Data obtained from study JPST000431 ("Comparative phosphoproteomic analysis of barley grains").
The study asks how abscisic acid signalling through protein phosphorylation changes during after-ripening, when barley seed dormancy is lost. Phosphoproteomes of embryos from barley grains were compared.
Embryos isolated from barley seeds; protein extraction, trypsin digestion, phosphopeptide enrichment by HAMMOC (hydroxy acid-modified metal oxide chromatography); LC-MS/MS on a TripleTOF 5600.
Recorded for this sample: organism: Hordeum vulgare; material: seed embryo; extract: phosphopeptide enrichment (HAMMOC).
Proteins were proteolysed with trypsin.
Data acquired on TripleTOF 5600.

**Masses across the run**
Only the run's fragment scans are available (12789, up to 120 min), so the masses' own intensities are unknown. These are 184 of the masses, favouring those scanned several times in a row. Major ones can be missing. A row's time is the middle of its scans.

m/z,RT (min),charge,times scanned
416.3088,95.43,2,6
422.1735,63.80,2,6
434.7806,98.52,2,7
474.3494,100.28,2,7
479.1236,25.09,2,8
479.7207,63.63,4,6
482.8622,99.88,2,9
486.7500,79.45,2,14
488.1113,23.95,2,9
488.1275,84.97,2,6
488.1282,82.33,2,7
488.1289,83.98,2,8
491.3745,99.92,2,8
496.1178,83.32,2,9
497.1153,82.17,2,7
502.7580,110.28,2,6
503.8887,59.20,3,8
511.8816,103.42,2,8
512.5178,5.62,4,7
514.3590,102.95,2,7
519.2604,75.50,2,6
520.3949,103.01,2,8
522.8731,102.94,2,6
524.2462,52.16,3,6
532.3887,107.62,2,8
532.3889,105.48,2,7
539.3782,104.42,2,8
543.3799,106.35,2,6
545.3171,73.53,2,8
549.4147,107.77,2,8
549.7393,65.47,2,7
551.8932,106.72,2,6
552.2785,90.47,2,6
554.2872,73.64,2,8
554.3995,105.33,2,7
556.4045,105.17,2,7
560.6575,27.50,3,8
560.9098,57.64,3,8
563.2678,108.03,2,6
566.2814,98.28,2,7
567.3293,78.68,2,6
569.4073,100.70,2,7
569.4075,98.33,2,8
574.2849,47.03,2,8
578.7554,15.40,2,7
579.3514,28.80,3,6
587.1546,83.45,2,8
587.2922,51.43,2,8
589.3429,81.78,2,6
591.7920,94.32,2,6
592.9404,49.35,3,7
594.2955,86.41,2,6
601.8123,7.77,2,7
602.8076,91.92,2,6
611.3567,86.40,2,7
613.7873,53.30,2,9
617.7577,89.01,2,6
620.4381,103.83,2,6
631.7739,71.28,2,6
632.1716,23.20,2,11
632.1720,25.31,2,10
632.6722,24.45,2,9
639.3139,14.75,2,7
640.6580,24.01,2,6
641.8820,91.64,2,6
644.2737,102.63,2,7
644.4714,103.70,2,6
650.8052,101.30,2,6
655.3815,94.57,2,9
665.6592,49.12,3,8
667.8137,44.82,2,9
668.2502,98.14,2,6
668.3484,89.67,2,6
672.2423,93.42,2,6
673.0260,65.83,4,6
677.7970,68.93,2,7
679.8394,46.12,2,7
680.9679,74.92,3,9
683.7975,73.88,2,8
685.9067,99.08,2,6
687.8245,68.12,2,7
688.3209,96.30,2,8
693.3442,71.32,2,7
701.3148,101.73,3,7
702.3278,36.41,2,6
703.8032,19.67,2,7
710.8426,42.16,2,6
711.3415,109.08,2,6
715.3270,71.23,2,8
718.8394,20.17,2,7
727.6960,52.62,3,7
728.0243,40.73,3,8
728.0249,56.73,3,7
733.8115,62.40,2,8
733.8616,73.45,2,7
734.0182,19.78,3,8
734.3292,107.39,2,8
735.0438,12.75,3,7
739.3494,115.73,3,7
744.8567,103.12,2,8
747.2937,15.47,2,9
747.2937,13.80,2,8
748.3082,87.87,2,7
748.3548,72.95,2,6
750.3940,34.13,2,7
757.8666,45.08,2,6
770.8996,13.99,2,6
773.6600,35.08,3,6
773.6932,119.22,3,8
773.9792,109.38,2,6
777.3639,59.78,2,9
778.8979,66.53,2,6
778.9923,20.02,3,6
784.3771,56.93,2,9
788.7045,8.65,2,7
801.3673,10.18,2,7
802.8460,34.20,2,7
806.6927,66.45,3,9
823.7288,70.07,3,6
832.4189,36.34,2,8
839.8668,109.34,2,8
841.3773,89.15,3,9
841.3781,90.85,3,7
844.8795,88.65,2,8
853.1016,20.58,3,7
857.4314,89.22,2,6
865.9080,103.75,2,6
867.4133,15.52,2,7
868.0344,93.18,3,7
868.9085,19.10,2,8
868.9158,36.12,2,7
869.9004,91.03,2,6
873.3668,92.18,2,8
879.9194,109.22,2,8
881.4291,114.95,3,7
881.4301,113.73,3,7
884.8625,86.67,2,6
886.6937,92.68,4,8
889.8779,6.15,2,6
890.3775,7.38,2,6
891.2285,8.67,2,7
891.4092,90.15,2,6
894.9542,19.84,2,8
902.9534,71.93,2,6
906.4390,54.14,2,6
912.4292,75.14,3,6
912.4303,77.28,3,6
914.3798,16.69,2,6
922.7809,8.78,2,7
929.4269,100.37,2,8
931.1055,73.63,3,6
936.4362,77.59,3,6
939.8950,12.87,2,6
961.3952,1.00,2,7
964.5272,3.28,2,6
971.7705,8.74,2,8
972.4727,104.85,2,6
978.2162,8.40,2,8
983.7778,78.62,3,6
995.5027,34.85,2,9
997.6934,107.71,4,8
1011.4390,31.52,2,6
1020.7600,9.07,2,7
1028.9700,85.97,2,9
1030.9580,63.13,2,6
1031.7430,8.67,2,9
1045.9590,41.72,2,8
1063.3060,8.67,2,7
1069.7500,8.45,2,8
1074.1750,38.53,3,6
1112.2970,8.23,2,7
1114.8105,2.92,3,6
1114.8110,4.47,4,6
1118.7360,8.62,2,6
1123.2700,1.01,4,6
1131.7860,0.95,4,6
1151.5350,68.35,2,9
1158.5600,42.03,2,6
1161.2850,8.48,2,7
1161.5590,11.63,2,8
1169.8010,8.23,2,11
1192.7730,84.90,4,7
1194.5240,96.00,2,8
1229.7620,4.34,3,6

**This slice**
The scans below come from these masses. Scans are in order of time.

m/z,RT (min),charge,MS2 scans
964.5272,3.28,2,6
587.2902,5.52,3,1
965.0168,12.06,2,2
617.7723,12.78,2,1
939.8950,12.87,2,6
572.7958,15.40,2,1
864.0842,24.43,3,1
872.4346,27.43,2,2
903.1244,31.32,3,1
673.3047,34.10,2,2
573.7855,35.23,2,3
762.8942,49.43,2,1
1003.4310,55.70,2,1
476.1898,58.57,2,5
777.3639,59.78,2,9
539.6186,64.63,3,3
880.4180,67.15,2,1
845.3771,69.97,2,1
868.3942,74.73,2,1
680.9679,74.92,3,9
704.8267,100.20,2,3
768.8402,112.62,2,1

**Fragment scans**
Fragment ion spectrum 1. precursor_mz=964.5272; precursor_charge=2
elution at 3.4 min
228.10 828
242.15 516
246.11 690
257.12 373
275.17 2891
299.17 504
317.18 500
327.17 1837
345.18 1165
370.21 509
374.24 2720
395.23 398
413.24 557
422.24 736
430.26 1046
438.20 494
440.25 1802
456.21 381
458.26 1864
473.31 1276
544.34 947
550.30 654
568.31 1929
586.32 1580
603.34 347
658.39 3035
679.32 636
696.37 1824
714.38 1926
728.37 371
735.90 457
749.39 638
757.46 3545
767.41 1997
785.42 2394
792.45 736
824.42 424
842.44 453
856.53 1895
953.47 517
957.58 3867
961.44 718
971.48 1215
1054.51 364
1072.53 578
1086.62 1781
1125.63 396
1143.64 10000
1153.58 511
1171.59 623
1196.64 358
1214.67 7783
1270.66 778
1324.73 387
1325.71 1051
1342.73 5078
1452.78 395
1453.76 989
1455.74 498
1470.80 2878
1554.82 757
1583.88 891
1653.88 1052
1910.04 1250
Assigned peaks: 228.10 b3-H2O; 242.15 LQ internal; 246.11 b3; 257.12 QQ internal; 275.17 y3; 317.18 a4; 327.17 b4-H2O; 345.18 b4; 370.21 LQQ internal; 374.24 y4; 430.26 a5; 440.25 b5-H2O; 458.26 b5; 473.31 y5; 544.34 y6; 568.31 b6-H2O; 586.32 b6; 658.39 y7; 696.37 b7-H2O; 714.38 b7; 735.90 y15++; 757.46 y8; 767.41 b8-H2O; 785.42 b8; 792.45 y16++; 824.42 b9-H2O; 842.44 b9; 856.53 y9; 953.47 b10-H2O; 957.58 y10; 971.48 b10; 1054.51 b11-H2O; 1072.53 b11; 1086.62 y11; 1125.63 y12-H2O; 1143.64 y12; 1153.58 b12-H2O; 1171.59 b12; 1214.67 y13; 1270.66 b13; 1324.73 y14-H2O; 1325.71 y14-NH3; 1342.73 y14; 1452.78 y15-H2O; 1453.76 y15-NH3; 1455.74 b15; 1470.80 y15; 1554.82 b16; 1583.88 y16; 1653.88 b17
Interpretation: TGSVLQQAGETVVNAVVGAK (prob. 0.99)

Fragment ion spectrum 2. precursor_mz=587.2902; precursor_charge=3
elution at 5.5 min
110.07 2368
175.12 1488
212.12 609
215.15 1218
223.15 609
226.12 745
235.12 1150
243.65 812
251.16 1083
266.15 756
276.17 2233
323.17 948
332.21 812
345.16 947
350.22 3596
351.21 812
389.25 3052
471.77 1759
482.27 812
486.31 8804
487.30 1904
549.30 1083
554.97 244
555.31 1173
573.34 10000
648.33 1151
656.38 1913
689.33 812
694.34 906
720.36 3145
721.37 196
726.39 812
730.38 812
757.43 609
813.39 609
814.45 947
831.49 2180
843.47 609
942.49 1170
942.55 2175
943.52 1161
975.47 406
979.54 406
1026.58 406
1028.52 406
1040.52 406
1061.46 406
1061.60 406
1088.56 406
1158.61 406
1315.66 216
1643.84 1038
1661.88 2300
Assigned peaks: 110.07 imm H; 175.12 y1; 226.12 PQ internal; 235.12 HP internal; 243.65 y4++; 332.21 b3-H2O; 350.22 b3; 389.25 y3; 471.77 b9-H3PO4++; 486.31 y4; 573.34 y5; 720.36 y6; 757.43 b7-H3PO4; 814.45 b8-H3PO4
Interpretation: VLHPQLS[Phospho]GQM[Oxidation]SPLTR (prob. 0.99)

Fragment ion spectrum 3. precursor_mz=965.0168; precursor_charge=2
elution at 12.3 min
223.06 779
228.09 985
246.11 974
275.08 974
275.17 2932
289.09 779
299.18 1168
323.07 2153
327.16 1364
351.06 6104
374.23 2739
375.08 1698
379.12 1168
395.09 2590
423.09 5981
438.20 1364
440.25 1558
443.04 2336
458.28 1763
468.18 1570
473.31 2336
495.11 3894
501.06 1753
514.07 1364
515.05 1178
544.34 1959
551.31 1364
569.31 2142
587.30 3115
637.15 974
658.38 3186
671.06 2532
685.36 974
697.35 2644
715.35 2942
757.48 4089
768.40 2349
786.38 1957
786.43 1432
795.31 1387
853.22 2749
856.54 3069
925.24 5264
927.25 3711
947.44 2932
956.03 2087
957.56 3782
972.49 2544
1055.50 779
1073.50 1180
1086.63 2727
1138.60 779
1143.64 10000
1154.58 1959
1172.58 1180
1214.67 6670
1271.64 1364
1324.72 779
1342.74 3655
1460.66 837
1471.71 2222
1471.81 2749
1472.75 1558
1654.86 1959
Relative to scan 1, this peptide measures about 0.98 Da heavier. Recurring here: scan 1's y5, y6, y7, y10, y11, y12, y13 and y14. Shifted by that mass: scan 1's b6 to 587.30, b7 to 715.35, b11 to 1073.50, b12 to 1172.58, b13 to 1271.64.
Assigned peaks: 246.11 b3; 275.17 y3; 374.23 y4; 440.25 b5-H2O; 473.31 y5; 544.34 y6; 587.30 b6; 658.38 y7; 697.35 b7-H2O; 715.35 b7; 768.40 b8-H2O; 956.03 parent-H2O++; 957.56 y10; 1055.50 b11-H2O; 1073.50 b11; 1086.63 y11; 1143.64 y12; 1154.58 b12-H2O; 1172.58 b12; 1214.67 y13; 1271.64 b13; 1324.72 y14-H2O; 1342.74 y14; 1654.86 b17
Interpretation: TGSVLQ[Deamidated]QAGETVVNAVVGAK (prob. 0.99)

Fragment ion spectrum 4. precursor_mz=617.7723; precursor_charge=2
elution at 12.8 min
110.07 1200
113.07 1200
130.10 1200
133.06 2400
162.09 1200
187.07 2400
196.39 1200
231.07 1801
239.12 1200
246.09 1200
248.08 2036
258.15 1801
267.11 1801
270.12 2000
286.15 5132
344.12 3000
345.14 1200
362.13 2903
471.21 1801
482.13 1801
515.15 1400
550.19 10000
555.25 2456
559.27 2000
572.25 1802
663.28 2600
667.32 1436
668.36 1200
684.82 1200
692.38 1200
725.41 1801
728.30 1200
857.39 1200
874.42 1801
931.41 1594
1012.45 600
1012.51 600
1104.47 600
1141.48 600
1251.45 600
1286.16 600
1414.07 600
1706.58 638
Assigned peaks: 133.06 y1; 187.07 b2; 258.15 a3; 344.12 y4-H2O; 362.13 y4; 471.21 b5; 550.19 y6; 555.25 b6-NH3; 663.28 y7; 931.41 y10-H2O
Interpretation: DAVANTLGMGGDN (prob. 0.99)

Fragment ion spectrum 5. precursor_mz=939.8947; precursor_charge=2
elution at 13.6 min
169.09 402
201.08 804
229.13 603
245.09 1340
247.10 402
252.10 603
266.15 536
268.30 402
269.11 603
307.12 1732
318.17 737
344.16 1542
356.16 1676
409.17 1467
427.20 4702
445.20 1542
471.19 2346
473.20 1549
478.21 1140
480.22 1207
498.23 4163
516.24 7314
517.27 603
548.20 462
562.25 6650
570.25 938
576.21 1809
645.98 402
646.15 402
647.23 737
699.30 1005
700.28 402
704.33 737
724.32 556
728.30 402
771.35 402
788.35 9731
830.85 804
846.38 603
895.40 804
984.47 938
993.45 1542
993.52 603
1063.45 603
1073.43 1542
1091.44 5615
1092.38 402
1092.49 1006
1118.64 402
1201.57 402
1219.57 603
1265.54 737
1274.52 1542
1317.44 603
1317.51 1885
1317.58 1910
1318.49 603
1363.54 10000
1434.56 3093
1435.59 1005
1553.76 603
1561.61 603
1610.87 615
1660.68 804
Assigned peaks: 245.09 PM[Oxidation] internal; 318.17 y3; 344.16 PM[Oxidation]V internal; 356.16 b5-H2O; 427.20 b6-H2O; 445.20 b6; 471.19 PEPM[Oxidation] internal; 498.23 b7-H2O; 516.24 b7; 562.25 y5; 570.25 PEPM[Oxidation]V internal; 699.30 PEPM[Oxidation]VE internal; 788.35 y7; 984.47 y9; 993.45 b12-H3PO4; 1073.43 b12-H2O; 1091.44 b12; 1219.57 b14-H3PO4; 1363.54 y12; 1434.56 y13; 1561.61 b16; 1660.68 b17
Interpretation: ASASGAAPDS[Phospho]PVPEPM[Oxidation]VEA (prob. 0.90)

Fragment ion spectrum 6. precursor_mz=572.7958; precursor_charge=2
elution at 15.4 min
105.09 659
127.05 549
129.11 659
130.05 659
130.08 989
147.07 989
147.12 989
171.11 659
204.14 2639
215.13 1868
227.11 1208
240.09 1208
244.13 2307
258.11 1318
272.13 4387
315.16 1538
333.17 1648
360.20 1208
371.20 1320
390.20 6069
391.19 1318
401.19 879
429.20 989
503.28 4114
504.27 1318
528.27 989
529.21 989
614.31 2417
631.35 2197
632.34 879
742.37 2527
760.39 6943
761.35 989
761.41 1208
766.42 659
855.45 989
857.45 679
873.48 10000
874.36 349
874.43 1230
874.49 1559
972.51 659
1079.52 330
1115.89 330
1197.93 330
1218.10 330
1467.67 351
Assigned peaks: 244.13 a3; 258.11 EQ internal; 272.13 b3; 390.20 y4; 614.31 y6-NH3; 631.35 y6; 760.39 y7; 873.48 y8
Interpretation: DGVLEQIGEGK (prob. 0.99)

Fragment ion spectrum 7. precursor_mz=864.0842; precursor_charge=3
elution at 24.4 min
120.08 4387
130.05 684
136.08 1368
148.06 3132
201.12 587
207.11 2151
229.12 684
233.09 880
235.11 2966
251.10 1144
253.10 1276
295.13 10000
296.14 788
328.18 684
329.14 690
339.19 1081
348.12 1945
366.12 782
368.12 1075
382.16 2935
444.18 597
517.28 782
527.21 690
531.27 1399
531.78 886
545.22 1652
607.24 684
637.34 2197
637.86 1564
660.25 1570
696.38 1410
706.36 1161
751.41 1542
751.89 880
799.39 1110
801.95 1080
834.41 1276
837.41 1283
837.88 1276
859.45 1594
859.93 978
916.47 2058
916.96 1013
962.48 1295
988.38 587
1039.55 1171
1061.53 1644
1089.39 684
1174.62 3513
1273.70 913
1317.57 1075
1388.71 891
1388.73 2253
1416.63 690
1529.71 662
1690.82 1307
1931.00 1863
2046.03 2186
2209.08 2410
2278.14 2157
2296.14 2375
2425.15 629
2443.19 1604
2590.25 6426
Assigned peaks: 120.08 imm F; 136.08 imm Y; 148.06 y1; 207.11 SF-CO internal; 229.12 DL internal; 233.09 YS-H2O internal; 235.11 SF internal; 251.10 YS internal; 253.10 b2; 295.13 y2; 368.12 b3; 382.16 y3; 527.21 y4-H2O; 531.27 b9++; 545.22 y4; 637.34 b11++; 660.25 y5; 706.36 b6; 751.41 b13++; 834.41 b7; 859.45 b15++; 916.47 b17++; 962.48 b8; 988.38 y9; 1061.53 b9; 1174.62 b10; 1273.70 b11; 1317.57 y12; 1388.71 b12; 1416.63 y13; 1529.71 y14; 1931.00 b18; 2046.03 b19; 2209.08 b20; 2278.14 b21-H2O; 2296.14 b21; 2425.15 b22-H2O; 2443.19 b22
Interpretation: DHDKPIQQVIVDLTDGGVDYSFE (prob. 0.50); alternatively DHDKPIQQVLVDLTDGGVDYSFE (prob. 0.50)

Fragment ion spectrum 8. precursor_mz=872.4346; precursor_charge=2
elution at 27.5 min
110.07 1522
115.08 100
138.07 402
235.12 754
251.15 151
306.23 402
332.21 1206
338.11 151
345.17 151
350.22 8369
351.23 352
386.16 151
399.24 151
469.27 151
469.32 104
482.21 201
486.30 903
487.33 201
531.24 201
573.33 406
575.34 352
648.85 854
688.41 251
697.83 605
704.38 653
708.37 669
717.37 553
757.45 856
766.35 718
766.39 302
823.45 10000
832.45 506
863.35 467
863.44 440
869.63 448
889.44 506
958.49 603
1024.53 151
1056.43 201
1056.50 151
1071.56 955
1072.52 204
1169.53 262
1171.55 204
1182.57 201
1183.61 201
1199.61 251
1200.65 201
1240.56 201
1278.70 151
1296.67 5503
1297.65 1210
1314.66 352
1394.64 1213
Relative to scan 2, the neutral mass is about 15.99 Da lighter. Shared peaks include that scan's b3, y4 and y5. Moved by the same mass: that scan's y6 to 704.38.
Assigned peaks: 110.07 imm H; 235.12 HP internal; 251.15 LH internal; 332.21 b3-H2O; 338.11 LS[Phospho]G internal; 350.22 b3; 469.27 y4-NH3; 486.30 y4; 573.33 y5; 575.34 b5; 648.85 y12-H3PO4++; 688.41 b6; 697.83 y12++; 704.38 y6; 717.37 y13-H3PO4++; 757.45 b7-H3PO4; 766.35 y13++; 823.45 parent-H3PO4++; 832.45 y7; 863.44 parent-H2O++; 889.44 y8; 958.49 y9-H3PO4; 1056.43 y9; 1071.56 y10-H3PO4; 1169.53 y10; 1171.55 b10; 1199.61 y11-H3PO4; 1240.56 b11-H2O; 1296.67 y12-H3PO4; 1394.64 y12
Interpretation: VLHPQLS[Phospho]GQMSPLTR (prob. 0.99)

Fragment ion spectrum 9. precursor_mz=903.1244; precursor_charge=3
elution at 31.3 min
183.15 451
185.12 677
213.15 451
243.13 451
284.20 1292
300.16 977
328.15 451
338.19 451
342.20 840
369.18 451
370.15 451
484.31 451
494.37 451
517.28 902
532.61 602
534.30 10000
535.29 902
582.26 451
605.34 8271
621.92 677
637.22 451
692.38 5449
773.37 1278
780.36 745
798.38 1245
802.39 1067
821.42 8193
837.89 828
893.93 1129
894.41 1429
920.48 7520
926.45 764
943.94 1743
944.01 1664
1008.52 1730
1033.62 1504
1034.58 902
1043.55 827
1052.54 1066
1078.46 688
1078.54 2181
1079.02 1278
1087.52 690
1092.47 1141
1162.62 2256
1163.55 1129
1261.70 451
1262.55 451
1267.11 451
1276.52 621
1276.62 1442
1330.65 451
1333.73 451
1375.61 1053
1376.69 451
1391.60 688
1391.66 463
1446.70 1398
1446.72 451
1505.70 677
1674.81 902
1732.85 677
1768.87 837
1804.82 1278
Assigned peaks: 284.20 b3; 300.16 AVE internal; 338.19 y2; 517.28 y9++; 534.30 y4; 605.34 y5; 692.38 y6; 821.42 y7; 920.48 y8; 1162.62 y10; 1261.70 y11; 1446.70 b14; 1674.81 b16
Interpretation: ALVPLES[Phospho]SADNVVAVELVESAPVYR (prob. 0.50); alternatively ALVPLESS[Phospho]ADNVVAVELVESAPVYR (prob. 0.35)

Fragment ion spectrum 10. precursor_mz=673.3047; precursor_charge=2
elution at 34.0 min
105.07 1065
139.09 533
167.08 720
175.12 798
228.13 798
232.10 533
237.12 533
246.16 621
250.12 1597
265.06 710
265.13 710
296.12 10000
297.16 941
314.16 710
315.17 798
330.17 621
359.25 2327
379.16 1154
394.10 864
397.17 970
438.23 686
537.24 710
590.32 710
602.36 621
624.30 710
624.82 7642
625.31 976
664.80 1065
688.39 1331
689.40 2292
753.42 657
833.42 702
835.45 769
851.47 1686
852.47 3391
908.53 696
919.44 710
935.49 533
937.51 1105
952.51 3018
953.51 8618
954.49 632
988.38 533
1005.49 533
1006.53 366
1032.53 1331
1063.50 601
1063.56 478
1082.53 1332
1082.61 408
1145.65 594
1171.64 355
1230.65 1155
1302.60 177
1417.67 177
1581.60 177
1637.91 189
Assigned peaks: 167.08 b2-H3PO4; 175.12 y1; 246.16 y2; 265.06 b2; 296.12 b3-H3PO4; 359.25 y3; 394.10 b3; 397.17 b4-H3PO4; 664.80 parent-NH3++; 688.39 y6; 851.47 y7; 935.49 y8-NH3; 952.51 y8; 1063.56 y9-H2O
Interpretation: S[Phospho]PETYSLELAR (prob. 0.99)

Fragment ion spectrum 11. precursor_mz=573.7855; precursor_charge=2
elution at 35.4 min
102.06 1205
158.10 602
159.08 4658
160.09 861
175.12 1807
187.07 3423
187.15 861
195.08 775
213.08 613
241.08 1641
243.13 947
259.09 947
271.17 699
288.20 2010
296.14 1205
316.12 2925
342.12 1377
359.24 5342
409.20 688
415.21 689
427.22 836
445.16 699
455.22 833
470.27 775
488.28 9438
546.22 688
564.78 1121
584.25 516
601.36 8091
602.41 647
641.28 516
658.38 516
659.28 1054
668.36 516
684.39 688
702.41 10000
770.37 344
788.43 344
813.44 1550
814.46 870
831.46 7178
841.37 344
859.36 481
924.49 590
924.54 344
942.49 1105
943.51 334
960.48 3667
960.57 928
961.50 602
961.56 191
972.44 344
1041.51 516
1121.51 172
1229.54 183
Assigned peaks: 102.06 imm E; 159.08 a2; 175.12 y1; 187.07 b2; 241.08 EE-H2O internal; 259.09 EE internal; 316.12 b3; 445.16 b4; 564.78 parent-H2O++; 702.41 y5; 813.44 y6-H2O; 831.46 y6; 942.49 y7-H2O; 972.44 b8
Interpretation: GEEERWKGR (prob. 0.90)

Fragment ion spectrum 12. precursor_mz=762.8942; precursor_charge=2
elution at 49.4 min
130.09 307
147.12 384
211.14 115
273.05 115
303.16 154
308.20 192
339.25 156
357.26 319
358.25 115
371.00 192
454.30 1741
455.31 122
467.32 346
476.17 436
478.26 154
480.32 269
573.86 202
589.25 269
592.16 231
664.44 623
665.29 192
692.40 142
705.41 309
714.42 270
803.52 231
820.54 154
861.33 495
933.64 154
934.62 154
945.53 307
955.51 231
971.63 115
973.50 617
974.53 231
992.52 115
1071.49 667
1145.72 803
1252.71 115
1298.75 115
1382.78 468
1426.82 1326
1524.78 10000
Assigned peaks: 130.09 y1-NH3; 147.12 y1; 454.30 y4; 467.32 y8++; 592.16 b5; 664.44 y6; 803.52 y7-NH3; 820.54 y7; 861.33 b7; 933.64 y8; 973.50 b9-H3PO4; 1071.49 b9; 1145.72 y10; 1524.78 parent
Interpretation: [Gln->pyro-Glu]-QTS[Phospho]PDLRPLPPLK (prob. 0.60); alternatively [Gln->pyro-Glu]-QT[Phospho]SPDLRPLPPLK (prob. 0.40)

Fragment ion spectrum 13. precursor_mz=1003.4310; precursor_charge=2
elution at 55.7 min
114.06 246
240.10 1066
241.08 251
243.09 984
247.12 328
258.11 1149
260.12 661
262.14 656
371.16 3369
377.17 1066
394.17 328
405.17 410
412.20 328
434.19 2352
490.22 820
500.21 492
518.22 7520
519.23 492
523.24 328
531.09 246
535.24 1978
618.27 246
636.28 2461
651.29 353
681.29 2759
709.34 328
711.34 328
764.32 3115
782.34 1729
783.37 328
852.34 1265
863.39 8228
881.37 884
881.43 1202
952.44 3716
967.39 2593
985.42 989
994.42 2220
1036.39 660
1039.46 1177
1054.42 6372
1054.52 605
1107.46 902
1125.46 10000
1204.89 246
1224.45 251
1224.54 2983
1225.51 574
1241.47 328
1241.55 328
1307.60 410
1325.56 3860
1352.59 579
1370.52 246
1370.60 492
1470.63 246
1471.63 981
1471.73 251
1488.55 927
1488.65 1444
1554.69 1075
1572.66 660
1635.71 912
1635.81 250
Assigned peaks: 114.06 b1; 260.12 TTG internal; 262.14 y2; 371.16 b3; 377.17 y3; 405.17 EQF internal; 434.19 y4; 500.21 b4-H2O; 518.22 b4; 535.24 y5; 618.27 y6-H2O; 636.28 y6; 681.29 b5; 764.32 b6-H2O; 782.34 b6; 852.34 y8; 863.39 b7-H2O; 952.44 b8; 967.39 y9; 994.42 parent-H2O++; 1036.39 y10-H2O; 1039.46 b9; 1054.42 y10; 1107.46 y11-H2O; 1125.46 y11; 1224.54 y12; 1241.55 b11; 1325.56 y13; 1352.59 b12-H2O; 1370.60 b12; 1470.63 y14-H2O; 1471.63 b13; 1488.65 y14; 1554.69 b14-H2O; 1572.66 b14; 1635.71 y15
Interpretation: [Acetyl]-AEQFYTVASDSETTGDDK (prob. 0.99)

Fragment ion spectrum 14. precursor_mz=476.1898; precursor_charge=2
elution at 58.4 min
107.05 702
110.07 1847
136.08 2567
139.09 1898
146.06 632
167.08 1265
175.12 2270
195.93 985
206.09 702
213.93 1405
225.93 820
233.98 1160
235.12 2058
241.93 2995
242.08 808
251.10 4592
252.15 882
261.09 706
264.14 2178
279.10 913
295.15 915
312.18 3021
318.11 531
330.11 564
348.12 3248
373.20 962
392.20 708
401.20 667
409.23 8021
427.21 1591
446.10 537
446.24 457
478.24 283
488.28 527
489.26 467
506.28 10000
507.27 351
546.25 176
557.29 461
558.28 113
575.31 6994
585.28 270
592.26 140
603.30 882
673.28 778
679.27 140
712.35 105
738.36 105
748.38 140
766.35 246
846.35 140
Assigned peaks: 110.07 imm H; 136.08 imm Y; 175.12 y1; 235.12 PH internal; 251.10 a2; 261.09 b2-H2O; 279.10 b2; 295.15 y2-NH3; 312.18 y2; 348.12 b3-H3PO4; 392.20 y3-NH3; 409.23 y3; 427.21 parent-H3PO4++; 446.10 b3; 488.28 y4-H2O; 489.26 y4-NH3; 506.28 y4; 575.31 y5-H3PO4; 673.28 y5; 679.27 b6-H3PO4; 738.36 y6-H3PO4
Interpretation: DYS[Phospho]PPHR (prob. 0.99)

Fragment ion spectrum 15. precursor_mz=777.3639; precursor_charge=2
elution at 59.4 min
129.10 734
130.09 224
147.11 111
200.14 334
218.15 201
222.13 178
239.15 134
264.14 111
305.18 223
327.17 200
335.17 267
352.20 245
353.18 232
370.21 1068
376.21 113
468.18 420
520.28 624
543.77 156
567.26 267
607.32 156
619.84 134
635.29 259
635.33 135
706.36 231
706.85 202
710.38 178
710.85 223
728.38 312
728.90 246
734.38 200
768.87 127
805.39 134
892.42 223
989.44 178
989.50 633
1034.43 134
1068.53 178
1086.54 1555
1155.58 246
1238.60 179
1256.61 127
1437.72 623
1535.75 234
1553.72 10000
Assigned peaks: 130.09 y1-NH3; 147.11 y1; 200.14 b2; 218.15 y2; 305.18 y3; 370.21 b4-H3PO4; 376.21 y4; 468.18 b4; 520.28 y6; 543.77 y12++; 635.29 y7; 728.38 parent-H3PO4++; 805.39 y9; 892.42 y10; 989.50 y11; 1034.43 b10; 1068.53 y12-H2O; 1086.54 y12; 1155.58 y13-H3PO4; 1238.60 b14-H3PO4; 1256.61 y14-H3PO4
Interpretation: AKTS[Phospho]PPSAVDGSASAK (prob. 0.90); alternatively AKT[Phospho]SPPSAVDGSASAK (prob. 0.10)

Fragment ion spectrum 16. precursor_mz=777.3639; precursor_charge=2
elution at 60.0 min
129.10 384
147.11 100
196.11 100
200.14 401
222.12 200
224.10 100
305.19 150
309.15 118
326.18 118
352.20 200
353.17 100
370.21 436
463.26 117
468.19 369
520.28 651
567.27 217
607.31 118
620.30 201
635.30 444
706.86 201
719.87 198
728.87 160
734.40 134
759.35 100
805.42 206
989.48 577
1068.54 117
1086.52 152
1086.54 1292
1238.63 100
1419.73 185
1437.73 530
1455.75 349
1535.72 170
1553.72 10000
The same precursor as scan 15. Recurring here: scan 15's b2, b4, y1, y6, y7, y11 and y12.
Assigned peaks: 129.10 y1-H2O; 147.11 y1; 200.14 b2; 370.21 b4-H3PO4; 468.19 b4; 520.28 y6; 567.27 PPSAVD internal; 635.30 y7; 805.42 y9; 989.48 y11; 1068.54 y12-H2O; 1086.54 y12; 1553.72 parent
Interpretation: AKTS[Phospho]PPSAVDGSASAK (prob. 0.80); alternatively AKT[Phospho]SPPSAVDGSASAK (prob. 0.05)

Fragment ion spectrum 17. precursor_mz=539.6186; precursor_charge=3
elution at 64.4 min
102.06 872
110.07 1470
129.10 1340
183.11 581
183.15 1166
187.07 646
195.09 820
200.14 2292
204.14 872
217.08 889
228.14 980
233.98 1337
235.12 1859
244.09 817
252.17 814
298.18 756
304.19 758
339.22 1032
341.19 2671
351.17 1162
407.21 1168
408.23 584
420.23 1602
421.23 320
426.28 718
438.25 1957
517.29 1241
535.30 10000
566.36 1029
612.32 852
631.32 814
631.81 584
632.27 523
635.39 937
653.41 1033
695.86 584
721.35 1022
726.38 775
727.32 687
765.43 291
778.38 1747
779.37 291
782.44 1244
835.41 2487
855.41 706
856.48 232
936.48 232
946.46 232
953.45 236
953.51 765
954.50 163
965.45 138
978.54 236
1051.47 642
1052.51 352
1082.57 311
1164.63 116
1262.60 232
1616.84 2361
Assigned peaks: 102.06 imm E; 110.07 imm H; 129.10 y1-H2O; 195.09 HG internal; 200.14 a2; 204.14 y2; 228.14 b2; 235.12 PH internal; 244.09 EGG internal; 298.18 PIS internal; 341.19 y3; 420.23 b8++; 438.25 y4; 535.30 y5; 566.36 b5; 631.32 y13++; 635.39 b6-H2O; 653.41 b6; 721.35 y7; 778.38 y8; 782.44 b7; 835.41 y9; 936.48 b10-NH3; 953.51 b10; 1051.47 y11; 1616.84 parent
Interpretation: NLKPISEGGGEPPHGK (prob. 0.99)

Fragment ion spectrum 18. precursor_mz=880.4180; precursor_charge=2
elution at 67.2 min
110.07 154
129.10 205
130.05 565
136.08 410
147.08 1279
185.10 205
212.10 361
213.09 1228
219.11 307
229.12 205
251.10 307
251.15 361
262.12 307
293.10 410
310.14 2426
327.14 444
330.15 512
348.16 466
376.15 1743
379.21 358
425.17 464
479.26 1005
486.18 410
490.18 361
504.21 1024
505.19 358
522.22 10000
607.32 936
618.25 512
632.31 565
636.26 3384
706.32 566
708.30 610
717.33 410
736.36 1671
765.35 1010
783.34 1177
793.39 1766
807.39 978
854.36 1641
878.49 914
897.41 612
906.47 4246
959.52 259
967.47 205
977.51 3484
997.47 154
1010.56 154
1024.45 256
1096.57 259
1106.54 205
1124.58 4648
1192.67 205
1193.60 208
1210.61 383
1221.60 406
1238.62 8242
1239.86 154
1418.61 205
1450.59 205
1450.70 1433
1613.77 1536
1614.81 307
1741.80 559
Assigned peaks: 110.07 imm H; 130.05 y1-NH3; 136.08 imm Y; 147.08 y1; 212.10 NP internal; 213.09 PD internal; 219.11 AF internal; 229.12 b2; 262.12 FN internal; 310.14 y2; 376.15 PDY internal; 379.21 IHQ internal; 425.17 y3; 479.26 b4; 504.21 y4-H2O; 505.19 y4-NH3; 522.22 y4; 607.32 b5; 618.25 y5-H2O; 636.26 y5; 717.33 b13-NH3++; 736.36 b6; 783.34 y6; 793.39 b7; 807.39 b14++; 854.36 y7; 906.47 b8; 977.51 b9; 1024.45 y9; 1124.58 b10; 1221.60 b11-NH3; 1238.62 b11; 1418.61 y12; 1450.70 b13; 1613.77 b14
Interpretation: DLIHQEGIAFNPDYQ (prob. 0.99)

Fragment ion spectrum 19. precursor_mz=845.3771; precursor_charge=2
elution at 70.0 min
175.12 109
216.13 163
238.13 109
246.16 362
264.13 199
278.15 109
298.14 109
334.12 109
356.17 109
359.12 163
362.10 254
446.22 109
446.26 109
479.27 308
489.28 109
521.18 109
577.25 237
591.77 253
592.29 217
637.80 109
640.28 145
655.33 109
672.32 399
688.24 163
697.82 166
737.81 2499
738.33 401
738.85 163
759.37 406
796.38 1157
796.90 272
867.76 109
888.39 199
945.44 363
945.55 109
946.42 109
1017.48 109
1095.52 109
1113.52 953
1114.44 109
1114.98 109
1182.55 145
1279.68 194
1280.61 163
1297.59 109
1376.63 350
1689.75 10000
Assigned peaks: 175.12 y1; 216.13 b2; 246.16 y2; 298.14 PEA internal; 577.25 b5; 591.77 y12-H3PO4++; 672.32 y6; 737.81 y14++; 759.37 y7; 796.38 parent-H3PO4++; 888.39 y8; 945.44 y9; 1095.52 y11-H2O; 1113.52 y11; 1182.55 y12-H3PO4; 1376.63 y14-H3PO4; 1689.75 parent
Interpretation: SKPPS[Phospho]PAGESPEAEAR (prob. 0.99)

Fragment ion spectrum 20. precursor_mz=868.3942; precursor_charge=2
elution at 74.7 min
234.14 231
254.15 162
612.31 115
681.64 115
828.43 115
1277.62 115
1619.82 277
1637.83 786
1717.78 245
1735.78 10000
Assigned peaks: 234.14 y2; 254.15 b3-H2O; 612.31 b7-H2O; 1735.78 parent
Interpretation: LSAAGETTSS[Phospho]PKYESK (prob. 0.25); alternatively LS[Phospho]AAGETTSSPKYESK (prob. 0.10); alternatively LSAAGETTS[Phospho]SPKYESK (prob. 0.10); alternatively LSAAGET[Phospho]TSSPKYESK (prob. 0.05)

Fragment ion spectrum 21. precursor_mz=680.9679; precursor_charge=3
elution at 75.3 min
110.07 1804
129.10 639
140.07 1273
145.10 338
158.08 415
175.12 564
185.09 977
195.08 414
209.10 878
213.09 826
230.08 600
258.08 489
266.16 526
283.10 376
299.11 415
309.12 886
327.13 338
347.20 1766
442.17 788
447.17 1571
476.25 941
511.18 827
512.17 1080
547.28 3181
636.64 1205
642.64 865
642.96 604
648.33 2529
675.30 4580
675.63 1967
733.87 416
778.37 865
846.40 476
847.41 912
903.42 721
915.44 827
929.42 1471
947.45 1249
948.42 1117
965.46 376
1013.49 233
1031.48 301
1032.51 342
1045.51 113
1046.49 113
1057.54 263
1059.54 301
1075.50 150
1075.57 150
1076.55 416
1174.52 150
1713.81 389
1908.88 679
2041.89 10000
Assigned peaks: 110.07 imm H; 175.12 y1; 213.09 b2-H2O; 327.13 b3-H2O; 347.20 y3; 476.25 y4; 547.28 y5; 648.33 y6; 675.30 parent-NH3+++; 846.40 y8-H3PO4; 947.45 y9-H3PO4
Interpretation: ETNDSLAHKTS[Phospho]ETAEATR (prob. 0.65); alternatively ET[Phospho]NDSLAHKTSETAEATR (prob. 0.10); alternatively ETNDS[Phospho]LAHKTSETAEATR (prob. 0.05); alternatively ETNDSLAHKT[Phospho]SETAEATR (prob. 0.05)

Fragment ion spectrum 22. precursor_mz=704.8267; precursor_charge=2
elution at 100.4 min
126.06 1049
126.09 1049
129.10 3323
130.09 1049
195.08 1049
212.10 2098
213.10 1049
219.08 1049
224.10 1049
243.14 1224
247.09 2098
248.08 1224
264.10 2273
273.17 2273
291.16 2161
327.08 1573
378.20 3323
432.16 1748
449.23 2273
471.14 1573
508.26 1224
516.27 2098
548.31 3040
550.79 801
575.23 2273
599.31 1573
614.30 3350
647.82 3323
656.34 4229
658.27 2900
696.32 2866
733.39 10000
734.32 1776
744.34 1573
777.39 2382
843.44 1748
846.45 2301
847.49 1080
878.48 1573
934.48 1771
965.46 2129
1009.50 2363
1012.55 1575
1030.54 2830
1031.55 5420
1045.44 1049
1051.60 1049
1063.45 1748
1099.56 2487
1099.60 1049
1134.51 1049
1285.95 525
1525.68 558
Assigned peaks: 129.10 y1-H2O; 212.10 b2; 378.20 y4; 449.23 y5; 548.31 y6; 696.32 parent-NH3++; 733.39 y8; 1012.55 y11-H2O; 1030.54 y11; 1099.56 y12-H3PO4
Interpretation: NPS[Phospho]PSIGQVASGSK (prob. 0.85); alternatively NPSPS[Phospho]IGQVASGSK (prob. 0.05)

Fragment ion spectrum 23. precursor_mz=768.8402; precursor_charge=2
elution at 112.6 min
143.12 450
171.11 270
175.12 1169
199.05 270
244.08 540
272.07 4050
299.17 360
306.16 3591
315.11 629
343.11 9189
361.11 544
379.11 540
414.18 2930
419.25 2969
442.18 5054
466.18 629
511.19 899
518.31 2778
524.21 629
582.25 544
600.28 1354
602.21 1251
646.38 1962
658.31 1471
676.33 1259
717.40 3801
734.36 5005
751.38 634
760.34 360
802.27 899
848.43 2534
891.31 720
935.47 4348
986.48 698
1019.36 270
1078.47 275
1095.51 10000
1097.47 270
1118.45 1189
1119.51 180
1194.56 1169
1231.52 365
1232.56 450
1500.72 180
Assigned peaks: 143.12 AV-CO internal; 171.11 AV internal; 175.12 y1; 272.07 b2; 306.16 y2; 315.11 a3; 343.11 b3; 379.11 C[Carbamidomethyl]SM internal; 414.18 a4; 419.25 y3; 442.18 b4; 518.31 y4; 602.21 b5; 646.38 y5; 717.40 y6; 760.34 parent-NH3++; 802.27 b7-H2O; 848.43 y7; 891.31 b8; 935.47 y8; 1019.36 b9; 1078.47 y9-NH3; 1095.51 y9; 1118.45 b10; 1194.56 y10; 1231.52 b11
Interpretation: C[Carbamidomethyl]Q[Ammonia-loss]AVC[Carbamidomethyl]SMAQVIMR (prob. 0.75)

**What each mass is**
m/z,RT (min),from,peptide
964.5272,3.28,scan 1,TGSVLQQAGETVVNAVVGAK
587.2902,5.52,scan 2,VLHPQLS[Phospho]GQM[Oxidation]SPLTR
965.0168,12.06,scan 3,TGSVLQ[Deamidated]QAGETVVNAVVGAK
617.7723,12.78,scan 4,DAVANTLGMGGDN
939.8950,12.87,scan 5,ASASGAAPDS[Phospho]PVPEPM[Oxidation]VEA
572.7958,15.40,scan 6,DGVLEQIGEGK
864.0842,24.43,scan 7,DHDKPIQQVIVDLTDGGVDYSFE (I or L uncertain)
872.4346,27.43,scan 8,VLHPQLS[Phospho]GQMSPLTR
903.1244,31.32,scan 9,ALVPLES[Phospho]SADNVVAVELVESAPVYR (site uncertain)
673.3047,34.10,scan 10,S[Phospho]PETYSLELAR
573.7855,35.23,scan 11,GEEERWKGR
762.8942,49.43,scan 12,[Gln->pyro-Glu]-QTS[Phospho]PDLRPLPPLK (site uncertain)
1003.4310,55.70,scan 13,[Acetyl]-AEQFYTVASDSETTGDDK
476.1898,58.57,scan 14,DYS[Phospho]PPHR
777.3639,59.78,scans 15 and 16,AKTS[Phospho]PPSAVDGSASAK (site uncertain)
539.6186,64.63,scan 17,NLKPISEGGGEPPHGK
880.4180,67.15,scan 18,DLIHQEGIAFNPDYQ
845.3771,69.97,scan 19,SKPPS[Phospho]PAGESPEAEAR
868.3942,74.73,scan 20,LSAAGETTSS[Phospho]PKYESK (only a guess)
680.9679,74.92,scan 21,ETNDSLAHKTS[Phospho]ETAEATR (site uncertain)
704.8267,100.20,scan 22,NPS[Phospho]PSIGQVASGSK (site uncertain)
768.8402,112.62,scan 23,C[Carbamidomethyl]Q[Ammonia-loss]AVC[Carbamidomethyl]SMAQVIMR (uncertain)